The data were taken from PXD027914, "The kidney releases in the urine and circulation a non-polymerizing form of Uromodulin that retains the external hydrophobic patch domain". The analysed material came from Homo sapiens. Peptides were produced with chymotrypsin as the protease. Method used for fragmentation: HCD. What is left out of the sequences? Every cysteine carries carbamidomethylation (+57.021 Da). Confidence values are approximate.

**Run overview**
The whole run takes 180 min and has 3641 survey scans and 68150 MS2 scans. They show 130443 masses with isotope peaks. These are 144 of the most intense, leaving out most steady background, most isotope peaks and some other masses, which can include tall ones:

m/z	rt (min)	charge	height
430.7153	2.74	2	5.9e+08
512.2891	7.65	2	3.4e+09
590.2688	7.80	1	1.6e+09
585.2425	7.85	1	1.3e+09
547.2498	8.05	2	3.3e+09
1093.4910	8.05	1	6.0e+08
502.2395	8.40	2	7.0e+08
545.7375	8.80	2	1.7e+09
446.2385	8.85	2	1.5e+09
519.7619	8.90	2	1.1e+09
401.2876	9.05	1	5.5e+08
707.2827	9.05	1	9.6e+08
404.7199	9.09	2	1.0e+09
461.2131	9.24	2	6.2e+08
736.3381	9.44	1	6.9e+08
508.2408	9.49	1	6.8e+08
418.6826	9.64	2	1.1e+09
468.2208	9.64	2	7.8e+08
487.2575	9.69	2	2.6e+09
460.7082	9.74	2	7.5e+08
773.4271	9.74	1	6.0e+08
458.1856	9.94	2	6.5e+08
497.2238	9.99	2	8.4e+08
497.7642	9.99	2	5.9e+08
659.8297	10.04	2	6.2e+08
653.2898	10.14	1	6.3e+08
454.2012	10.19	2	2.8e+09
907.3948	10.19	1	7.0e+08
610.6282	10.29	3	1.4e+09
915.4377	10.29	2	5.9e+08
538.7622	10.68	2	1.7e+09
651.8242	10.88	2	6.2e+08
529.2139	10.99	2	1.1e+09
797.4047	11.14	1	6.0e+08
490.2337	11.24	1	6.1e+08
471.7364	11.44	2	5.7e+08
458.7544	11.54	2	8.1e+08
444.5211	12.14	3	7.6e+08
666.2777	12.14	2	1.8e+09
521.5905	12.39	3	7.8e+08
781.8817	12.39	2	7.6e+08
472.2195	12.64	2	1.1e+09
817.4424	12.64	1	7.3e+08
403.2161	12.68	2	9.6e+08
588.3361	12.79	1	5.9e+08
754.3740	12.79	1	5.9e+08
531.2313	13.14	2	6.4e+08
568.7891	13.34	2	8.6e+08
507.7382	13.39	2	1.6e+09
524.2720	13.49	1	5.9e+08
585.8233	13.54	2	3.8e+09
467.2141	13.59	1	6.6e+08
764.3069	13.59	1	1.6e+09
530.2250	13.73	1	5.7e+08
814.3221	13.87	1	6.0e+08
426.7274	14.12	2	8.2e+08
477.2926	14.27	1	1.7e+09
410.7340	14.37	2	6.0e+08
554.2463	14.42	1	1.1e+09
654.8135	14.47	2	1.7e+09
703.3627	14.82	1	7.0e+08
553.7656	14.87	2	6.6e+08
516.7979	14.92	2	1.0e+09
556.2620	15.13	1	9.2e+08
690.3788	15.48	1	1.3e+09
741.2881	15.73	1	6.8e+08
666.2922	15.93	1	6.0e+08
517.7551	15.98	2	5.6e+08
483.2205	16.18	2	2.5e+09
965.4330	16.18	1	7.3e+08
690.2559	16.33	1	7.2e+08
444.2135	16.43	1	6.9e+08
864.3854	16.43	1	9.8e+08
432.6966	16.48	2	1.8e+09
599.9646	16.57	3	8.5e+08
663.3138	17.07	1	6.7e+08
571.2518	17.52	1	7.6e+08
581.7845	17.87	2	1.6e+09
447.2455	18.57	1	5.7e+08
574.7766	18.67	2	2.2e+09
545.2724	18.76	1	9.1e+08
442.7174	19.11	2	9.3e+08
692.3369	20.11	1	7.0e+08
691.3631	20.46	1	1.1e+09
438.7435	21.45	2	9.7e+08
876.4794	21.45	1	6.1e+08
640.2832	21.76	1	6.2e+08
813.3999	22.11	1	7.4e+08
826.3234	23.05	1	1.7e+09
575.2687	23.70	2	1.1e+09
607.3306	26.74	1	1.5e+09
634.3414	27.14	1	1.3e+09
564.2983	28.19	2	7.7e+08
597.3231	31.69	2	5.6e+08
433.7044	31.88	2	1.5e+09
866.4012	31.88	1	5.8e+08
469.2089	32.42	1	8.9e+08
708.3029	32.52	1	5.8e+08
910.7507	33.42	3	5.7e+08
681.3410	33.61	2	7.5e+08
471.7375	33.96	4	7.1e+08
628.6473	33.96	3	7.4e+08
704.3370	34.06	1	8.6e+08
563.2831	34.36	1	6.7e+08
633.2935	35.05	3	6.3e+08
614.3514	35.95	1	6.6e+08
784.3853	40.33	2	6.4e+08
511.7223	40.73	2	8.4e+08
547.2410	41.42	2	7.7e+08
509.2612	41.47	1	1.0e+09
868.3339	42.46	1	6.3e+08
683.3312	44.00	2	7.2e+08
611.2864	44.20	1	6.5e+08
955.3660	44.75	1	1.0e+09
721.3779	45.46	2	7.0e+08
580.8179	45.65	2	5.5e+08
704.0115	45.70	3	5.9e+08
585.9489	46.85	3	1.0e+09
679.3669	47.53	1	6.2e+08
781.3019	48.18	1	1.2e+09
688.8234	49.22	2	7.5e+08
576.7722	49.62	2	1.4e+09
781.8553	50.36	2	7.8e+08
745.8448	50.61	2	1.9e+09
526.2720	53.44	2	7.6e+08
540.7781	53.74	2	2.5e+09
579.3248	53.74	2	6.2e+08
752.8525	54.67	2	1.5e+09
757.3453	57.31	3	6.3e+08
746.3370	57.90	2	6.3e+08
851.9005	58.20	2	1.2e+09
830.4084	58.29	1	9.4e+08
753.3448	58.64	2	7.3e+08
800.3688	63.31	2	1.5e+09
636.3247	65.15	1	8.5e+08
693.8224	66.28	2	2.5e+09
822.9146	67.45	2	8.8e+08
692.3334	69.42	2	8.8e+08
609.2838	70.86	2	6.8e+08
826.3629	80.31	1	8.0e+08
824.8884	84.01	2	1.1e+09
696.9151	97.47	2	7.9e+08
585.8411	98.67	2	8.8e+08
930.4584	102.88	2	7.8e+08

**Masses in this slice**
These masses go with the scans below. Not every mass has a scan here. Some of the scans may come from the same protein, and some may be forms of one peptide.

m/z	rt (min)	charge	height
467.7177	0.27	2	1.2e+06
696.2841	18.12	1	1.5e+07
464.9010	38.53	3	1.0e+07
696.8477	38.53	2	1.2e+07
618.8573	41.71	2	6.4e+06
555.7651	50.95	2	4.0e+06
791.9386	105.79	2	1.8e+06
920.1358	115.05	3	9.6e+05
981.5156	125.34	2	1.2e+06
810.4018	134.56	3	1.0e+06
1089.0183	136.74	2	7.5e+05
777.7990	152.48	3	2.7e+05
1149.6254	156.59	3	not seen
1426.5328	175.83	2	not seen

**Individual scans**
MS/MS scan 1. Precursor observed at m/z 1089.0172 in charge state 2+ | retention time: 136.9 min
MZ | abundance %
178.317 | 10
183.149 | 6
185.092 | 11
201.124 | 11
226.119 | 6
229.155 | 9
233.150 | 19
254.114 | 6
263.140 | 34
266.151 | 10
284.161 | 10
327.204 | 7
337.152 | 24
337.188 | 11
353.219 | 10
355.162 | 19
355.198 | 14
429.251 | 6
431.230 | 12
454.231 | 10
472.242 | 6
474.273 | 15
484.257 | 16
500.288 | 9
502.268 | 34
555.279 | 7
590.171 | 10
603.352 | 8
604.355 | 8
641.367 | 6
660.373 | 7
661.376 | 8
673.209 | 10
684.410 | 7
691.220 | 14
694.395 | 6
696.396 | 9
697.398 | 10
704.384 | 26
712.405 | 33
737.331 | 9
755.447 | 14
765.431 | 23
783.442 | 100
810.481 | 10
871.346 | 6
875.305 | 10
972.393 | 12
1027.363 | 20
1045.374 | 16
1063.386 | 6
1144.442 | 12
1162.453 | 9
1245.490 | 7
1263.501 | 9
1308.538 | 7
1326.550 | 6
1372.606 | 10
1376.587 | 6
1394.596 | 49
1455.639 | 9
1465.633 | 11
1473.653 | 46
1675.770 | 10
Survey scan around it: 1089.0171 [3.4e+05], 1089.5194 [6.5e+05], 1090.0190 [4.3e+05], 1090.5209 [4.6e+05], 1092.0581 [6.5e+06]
Call: APSVFPLAPCCGDTPSSTVTL
Reliability: good
Peak labels:
mz,ion
185.092,internal PS
201.124,internal TV
233.150,y2
266.151,internal PSV-H2O
284.161,internal PSV
327.204,a4
337.188,b4-H2O
355.198,b4
429.251,internal FPLA
431.230,internal PSVF
472.242,internal PSSTV
474.273,a5
484.257,b5-H2O
502.268,b5
590.171,internal PCCGD
641.367,internal PSVFPL
684.410,a7
691.220,internal PCCGDT
694.395,b7-H2O
704.384,y7
712.405,b7
755.447,a8
765.431,b8-H2O
783.442,b8
1372.606,b13
1376.587,y13-H2O
1394.596,y13
1455.639,b14-H2O
1465.633,y14
1473.653,b14
1675.770,y16

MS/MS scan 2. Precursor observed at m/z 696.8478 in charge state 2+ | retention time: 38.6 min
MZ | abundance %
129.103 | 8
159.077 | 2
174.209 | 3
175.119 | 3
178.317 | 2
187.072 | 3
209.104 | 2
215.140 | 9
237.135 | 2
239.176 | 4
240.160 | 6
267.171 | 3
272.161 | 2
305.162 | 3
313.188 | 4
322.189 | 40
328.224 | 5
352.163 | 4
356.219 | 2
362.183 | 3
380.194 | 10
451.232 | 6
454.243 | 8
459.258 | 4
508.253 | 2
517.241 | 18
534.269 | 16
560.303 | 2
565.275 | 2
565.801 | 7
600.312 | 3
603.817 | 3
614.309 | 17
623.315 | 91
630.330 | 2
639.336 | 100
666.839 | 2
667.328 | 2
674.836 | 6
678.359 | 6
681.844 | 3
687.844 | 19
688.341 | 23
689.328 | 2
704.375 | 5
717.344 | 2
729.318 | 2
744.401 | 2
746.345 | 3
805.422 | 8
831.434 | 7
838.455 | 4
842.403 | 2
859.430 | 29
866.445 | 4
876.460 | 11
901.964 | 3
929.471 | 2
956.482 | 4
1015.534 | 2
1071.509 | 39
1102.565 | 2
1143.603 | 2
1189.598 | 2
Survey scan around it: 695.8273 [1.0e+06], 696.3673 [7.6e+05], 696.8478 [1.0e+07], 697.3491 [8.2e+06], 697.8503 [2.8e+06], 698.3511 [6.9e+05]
Call: DASSRATGIPDRF
Reliability: firm
From: Immunoglobulin kappa variable 3D-20 (IGKV3D-20, A0A0C4DH25)
Peak labels:
mz,ion
159.077,a2
187.072,b2
272.161,internal TGI
305.162,y2-NH3
322.189,y2
517.241,b5
534.269,y4
560.303,y10++
603.817,y11++
614.309,b12++
630.330,y5-NH3
639.336,y12++
687.844,precursor-H2O++
688.341,precursor-NH3++
689.328,b7
704.375,y6
729.318,b8-NH3
746.345,b8
805.422,y7
831.434,a9
842.403,b9-NH3
859.430,b9
876.460,y8
956.482,b10
1015.534,y9-NH3
1071.509,b11
1102.565,y10-NH3
1189.598,y11-NH3

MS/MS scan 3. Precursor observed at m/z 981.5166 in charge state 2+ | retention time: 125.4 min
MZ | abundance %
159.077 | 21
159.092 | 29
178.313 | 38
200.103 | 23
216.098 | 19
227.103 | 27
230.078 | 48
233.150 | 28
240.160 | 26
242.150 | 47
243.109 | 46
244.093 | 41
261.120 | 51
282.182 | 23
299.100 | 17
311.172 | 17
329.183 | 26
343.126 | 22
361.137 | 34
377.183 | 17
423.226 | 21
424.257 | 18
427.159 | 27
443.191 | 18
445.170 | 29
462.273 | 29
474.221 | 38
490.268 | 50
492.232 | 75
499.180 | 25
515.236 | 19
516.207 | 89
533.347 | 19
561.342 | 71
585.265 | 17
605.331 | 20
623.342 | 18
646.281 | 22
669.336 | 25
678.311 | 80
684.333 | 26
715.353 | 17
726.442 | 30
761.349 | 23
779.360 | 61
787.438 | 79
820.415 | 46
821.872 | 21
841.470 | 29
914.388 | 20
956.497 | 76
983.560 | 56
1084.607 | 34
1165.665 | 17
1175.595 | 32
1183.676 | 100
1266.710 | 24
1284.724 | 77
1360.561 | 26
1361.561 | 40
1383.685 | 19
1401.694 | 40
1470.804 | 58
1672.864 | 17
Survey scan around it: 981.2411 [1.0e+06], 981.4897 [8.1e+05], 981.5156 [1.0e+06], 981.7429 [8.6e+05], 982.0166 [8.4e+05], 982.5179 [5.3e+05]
Call: VKGYLPEPVTVTWN(+0.98)SGTL
Reliability: good
Peak labels:
mz,ion
159.077,internal GT
159.092,imm W
227.103,internal PE
233.150,y2
361.137,internal N(+0.98)SGT
423.226,internal PEPV
462.273,internal KGYL
474.221,y5-H2O
492.232,y5
533.347,a5
561.342,b5
623.342,internal PEPVTV
678.311,y6
761.349,y7-H2O
779.360,y7
787.438,b7
983.560,b9
1084.607,b10
1165.665,b11-H2O
1175.595,y11
1183.676,b11
1266.710,b12-H2O
1284.724,b12
1383.685,y13-H2O
1401.694,y13
1470.804,b13
1672.864,b15

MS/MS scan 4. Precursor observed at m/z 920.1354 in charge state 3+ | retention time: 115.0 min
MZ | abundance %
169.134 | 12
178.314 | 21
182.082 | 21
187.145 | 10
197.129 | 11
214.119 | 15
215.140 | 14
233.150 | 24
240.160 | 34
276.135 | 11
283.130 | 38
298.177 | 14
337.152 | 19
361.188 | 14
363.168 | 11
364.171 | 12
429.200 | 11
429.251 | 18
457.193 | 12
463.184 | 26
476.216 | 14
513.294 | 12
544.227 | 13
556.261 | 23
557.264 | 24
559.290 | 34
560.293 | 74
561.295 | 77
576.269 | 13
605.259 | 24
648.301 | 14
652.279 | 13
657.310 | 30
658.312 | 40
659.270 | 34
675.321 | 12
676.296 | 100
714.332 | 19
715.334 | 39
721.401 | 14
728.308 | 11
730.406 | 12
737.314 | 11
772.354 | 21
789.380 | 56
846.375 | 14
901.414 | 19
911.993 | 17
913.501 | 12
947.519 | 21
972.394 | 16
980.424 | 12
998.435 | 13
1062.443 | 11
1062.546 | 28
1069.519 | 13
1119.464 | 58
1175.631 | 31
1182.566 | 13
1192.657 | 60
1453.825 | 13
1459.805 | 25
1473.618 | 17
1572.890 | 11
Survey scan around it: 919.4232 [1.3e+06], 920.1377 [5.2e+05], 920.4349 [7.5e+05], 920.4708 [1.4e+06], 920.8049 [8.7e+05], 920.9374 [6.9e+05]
Call: no confident match

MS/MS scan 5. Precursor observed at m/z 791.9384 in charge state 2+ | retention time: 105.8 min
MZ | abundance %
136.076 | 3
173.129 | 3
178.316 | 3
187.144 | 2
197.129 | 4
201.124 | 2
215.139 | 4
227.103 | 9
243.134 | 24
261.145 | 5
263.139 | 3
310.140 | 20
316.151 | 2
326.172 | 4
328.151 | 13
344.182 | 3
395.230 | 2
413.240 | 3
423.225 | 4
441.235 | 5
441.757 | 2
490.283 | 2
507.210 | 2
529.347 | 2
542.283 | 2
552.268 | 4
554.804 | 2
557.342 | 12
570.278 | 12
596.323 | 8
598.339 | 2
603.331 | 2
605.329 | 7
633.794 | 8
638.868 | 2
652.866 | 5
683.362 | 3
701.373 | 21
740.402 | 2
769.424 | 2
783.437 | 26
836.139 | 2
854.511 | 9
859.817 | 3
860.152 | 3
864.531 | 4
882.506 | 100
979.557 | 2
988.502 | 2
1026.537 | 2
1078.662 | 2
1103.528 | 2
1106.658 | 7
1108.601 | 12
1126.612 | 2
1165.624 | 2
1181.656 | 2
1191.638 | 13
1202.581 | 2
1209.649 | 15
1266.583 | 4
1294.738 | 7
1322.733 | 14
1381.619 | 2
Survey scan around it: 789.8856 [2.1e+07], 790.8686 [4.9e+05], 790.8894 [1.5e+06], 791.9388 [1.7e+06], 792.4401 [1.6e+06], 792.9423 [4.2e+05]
Call: unidentified

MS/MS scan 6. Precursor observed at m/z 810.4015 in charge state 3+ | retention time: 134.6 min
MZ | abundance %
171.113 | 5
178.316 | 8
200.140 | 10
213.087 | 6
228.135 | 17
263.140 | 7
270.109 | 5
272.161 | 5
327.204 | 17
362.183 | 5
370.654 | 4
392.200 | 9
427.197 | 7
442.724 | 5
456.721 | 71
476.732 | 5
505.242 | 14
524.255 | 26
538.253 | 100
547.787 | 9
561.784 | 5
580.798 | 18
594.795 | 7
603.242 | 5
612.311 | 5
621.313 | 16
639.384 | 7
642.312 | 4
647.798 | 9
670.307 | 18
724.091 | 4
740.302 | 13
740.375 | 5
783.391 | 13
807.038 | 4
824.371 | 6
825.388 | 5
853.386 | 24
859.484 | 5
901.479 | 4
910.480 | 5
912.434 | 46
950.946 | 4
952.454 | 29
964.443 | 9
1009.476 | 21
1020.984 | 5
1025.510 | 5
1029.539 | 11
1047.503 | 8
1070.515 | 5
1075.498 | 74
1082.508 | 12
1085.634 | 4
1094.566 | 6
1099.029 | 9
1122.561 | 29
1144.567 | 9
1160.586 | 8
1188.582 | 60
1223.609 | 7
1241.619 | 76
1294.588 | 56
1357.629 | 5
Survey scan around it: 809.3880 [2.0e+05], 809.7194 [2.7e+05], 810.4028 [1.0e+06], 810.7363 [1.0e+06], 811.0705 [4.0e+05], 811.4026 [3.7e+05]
Call: unknown

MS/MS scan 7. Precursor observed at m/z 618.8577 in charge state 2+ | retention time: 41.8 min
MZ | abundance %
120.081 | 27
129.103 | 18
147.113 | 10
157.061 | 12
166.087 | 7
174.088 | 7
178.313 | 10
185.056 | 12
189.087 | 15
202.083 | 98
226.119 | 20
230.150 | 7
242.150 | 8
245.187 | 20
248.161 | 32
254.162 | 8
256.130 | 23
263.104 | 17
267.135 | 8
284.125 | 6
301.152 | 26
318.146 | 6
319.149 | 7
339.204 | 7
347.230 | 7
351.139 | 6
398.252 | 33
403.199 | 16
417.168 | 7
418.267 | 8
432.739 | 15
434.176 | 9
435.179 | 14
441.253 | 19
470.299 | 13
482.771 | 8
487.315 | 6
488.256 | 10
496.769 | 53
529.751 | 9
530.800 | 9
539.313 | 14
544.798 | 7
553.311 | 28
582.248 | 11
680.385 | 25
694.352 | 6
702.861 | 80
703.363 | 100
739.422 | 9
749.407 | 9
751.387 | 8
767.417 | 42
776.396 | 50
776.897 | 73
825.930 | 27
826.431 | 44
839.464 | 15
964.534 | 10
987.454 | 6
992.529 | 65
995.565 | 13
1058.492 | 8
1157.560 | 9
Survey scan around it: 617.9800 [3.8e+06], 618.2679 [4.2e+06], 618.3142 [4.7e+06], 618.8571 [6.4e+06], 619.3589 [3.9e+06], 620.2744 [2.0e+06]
Call: LQRPGQSPQLL
Reliability: firm
Peak labels:
mz,ion
242.150,b2
245.187,y2
339.204,internal PQL
398.252,b3
432.739,b8++
470.299,y4
488.256,b9-NH3++
496.769,b9++
544.798,b10-NH3++
553.311,b10++
680.385,b6
739.422,a7
749.407,b7-H2O
767.417,b7
839.464,y8
964.534,a9
992.529,b9
995.565,y9

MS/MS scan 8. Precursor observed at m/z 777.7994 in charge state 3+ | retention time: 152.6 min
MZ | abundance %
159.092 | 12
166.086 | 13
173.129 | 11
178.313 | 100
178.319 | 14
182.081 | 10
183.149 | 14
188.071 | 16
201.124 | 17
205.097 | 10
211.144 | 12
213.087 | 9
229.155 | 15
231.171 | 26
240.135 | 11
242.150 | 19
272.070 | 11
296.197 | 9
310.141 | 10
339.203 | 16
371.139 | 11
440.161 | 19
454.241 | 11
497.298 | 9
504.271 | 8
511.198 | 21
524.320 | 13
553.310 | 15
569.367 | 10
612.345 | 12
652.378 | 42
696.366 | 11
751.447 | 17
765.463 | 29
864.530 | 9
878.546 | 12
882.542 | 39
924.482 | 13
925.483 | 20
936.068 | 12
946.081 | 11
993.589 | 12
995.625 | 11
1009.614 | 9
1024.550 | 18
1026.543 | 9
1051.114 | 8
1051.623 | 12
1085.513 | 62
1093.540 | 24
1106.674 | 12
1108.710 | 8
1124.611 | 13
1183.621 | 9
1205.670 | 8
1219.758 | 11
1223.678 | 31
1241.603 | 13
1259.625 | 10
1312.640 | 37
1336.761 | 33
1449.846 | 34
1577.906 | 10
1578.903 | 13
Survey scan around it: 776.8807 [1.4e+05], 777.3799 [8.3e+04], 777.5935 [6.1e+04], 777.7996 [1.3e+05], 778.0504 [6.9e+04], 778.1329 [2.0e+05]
Call: ETPIWIERVVIIGAGKPAAVVL
Reliability: good
From: Neutral alpha-glucosidase AB (GANAB, Q14697)
Peak labels:
mz,ion
159.092,imm W
213.087,b2-H2O
231.171,y2
240.135,internal PAA
242.150,internal IGA
310.141,b3-H2O
339.203,internal PAAV
504.271,b8-H2O++
569.367,y6
612.345,b10++
882.542,y10
946.081,y18++
995.625,y11
1051.114,b20++
1051.623,b20++ isotope
1108.710,y12
1124.611,b9
1205.670,b10-H2O
1223.678,b10
1336.761,b11
1449.846,b12
1577.906,b14
1578.903,b14 isotope

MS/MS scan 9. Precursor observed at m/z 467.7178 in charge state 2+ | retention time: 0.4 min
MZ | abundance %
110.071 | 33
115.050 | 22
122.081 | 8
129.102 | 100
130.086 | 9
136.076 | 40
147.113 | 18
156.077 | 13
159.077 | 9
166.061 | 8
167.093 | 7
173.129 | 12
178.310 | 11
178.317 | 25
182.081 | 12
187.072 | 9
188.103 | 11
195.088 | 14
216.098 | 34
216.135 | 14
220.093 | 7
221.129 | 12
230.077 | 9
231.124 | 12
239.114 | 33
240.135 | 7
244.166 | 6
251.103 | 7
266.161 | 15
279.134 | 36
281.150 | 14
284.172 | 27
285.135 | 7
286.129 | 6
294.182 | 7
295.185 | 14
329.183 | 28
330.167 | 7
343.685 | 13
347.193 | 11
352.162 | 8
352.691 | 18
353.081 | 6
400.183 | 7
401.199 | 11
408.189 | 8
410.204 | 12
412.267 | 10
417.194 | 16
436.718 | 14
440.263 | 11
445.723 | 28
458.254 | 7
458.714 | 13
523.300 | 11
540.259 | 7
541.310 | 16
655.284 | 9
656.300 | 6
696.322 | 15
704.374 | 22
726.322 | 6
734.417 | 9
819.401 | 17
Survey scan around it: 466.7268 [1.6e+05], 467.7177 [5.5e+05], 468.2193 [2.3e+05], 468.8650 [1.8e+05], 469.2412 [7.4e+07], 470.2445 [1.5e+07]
Call: THSDSKPY
Reliability: good
From: Neutral alpha-glucosidase AB (GANAB, Q14697)
Peak labels:
mz,ion
110.071,imm H
136.076,imm Y
182.081,y1
239.114,b2
279.134,y2
408.189,y7-H2O++
417.194,y7++
458.714,precursor-H2O++
656.300,b6
696.322,y6

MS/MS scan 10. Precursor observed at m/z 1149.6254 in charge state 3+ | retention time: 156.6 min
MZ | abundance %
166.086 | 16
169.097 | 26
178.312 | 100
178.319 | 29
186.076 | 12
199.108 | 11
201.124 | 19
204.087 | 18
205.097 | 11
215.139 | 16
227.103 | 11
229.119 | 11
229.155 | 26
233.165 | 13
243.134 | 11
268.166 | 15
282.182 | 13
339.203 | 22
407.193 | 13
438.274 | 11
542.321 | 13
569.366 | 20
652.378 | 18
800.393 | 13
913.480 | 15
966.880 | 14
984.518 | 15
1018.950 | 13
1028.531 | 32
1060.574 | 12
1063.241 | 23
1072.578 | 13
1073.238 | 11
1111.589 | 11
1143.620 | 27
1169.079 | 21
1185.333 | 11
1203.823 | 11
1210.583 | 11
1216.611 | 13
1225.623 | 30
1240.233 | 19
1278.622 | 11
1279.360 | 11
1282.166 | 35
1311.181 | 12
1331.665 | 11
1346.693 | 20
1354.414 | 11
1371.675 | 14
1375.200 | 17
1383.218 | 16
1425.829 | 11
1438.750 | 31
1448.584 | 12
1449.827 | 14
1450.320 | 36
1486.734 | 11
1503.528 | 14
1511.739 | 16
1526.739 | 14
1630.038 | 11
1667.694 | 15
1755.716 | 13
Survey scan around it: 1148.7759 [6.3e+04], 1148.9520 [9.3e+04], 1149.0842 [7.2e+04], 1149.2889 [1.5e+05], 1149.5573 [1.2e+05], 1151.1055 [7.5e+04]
Call: VSSSADPEGHFETPIWIERVVIIGAGKPAAVVL isolated at M+2
Reliability: tentative
From: Neutral alpha-glucosidase AB (GANAB, Q14697), if the peptide is right
Peak labels:
mz,ion
169.097,b2-H2O
569.366,y6
1169.079,b21++
1216.611,b22-H2O++
1225.623,b22++
1282.166,b23++
1438.750,b27++
1449.827,y27++
1450.320,y27++ isotope

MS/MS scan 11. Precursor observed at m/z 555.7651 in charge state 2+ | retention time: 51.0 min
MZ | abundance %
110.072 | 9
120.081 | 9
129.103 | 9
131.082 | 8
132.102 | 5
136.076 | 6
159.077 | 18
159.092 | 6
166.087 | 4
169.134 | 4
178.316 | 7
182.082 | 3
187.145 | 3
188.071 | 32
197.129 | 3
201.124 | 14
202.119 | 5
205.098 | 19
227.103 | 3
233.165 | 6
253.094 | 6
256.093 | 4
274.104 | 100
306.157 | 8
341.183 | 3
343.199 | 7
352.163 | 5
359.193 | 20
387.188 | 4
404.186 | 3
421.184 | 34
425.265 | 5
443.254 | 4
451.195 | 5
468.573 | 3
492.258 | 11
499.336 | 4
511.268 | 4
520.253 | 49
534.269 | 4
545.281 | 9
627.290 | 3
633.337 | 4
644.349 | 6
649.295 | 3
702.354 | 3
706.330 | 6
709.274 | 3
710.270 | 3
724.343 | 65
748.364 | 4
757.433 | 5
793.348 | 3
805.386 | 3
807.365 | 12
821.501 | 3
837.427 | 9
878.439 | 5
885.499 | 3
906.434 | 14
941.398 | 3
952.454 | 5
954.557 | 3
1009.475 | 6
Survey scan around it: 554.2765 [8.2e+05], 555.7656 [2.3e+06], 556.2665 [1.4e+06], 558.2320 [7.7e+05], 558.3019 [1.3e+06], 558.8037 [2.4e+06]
Call: TGDIPAHDVW
Reliability: firm
From: Sphingomyelin phosphodiesterase (SMPD1, P17405)
Peak labels:
mz,ion
110.072,imm H
131.082,a2
159.077,b2
159.092,imm W
205.098,y1
253.094,internal HD
256.093,b3-H2O
274.104,b3
306.157,internal PAH
352.163,internal HDV
359.193,a4
387.188,b4
404.186,b8++
421.184,internal PAHD
520.253,internal PAHDV
627.290,y5
706.330,y6-H2O
724.343,y6
807.365,b8
837.427,y7
878.439,a9
906.434,b9
952.454,y8
1009.475,y9

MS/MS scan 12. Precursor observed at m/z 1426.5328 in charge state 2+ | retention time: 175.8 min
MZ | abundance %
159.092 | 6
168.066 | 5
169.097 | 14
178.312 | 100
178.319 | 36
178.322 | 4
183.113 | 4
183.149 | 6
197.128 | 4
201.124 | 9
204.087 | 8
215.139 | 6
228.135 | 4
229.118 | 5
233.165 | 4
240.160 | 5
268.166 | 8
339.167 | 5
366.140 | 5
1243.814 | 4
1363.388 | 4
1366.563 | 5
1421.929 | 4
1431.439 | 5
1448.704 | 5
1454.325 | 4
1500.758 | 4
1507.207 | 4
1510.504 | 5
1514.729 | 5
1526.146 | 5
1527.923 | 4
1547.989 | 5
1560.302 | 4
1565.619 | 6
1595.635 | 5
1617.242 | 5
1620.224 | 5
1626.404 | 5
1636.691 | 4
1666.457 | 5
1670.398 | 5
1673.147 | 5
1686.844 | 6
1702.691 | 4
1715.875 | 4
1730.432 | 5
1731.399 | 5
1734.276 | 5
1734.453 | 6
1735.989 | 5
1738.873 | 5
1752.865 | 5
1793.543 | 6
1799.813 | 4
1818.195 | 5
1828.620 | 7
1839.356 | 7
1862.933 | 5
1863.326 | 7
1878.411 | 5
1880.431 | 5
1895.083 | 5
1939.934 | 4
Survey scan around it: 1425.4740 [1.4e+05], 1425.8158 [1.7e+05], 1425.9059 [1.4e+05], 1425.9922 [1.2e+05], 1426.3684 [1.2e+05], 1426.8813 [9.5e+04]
Call: unknown

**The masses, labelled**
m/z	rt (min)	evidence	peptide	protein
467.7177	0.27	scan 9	THSDSKPY	GANAB
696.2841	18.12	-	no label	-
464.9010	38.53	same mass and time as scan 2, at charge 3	DASSRATGIPDRF	IGKV3D-20
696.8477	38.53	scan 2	DASSRATGIPDRF	IGKV3D-20
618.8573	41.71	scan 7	LQRPGQSPQLL	-
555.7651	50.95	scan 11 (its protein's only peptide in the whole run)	TGDIPAHDVW	SMPD1 (rests on one peptide)
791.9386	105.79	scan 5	no label	-
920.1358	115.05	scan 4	no label	-
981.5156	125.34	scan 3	VKGYLPEPVTVTWN(+0.98)SGTL	-
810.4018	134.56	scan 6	no label	-
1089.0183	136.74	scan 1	APSVFPLAPCCGDTPSSTVTL	-
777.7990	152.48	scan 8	ETPIWIERVVIIGAGKPAAVVL	GANAB
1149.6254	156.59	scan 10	VSSSADPEGHFETPIWIERVVIIGAGKPAAVVL isolated at M+2 (uncertain)	GANAB, if the peptide is right
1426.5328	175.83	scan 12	no label	-

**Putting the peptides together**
- Scans 8 and 9: 2 peptides of Neutral alpha-glucosidase AB (GANAB, Q14697). These scans cover residues 232-239 and 884-905 of its 944 residues. Scan 10 may belong here too.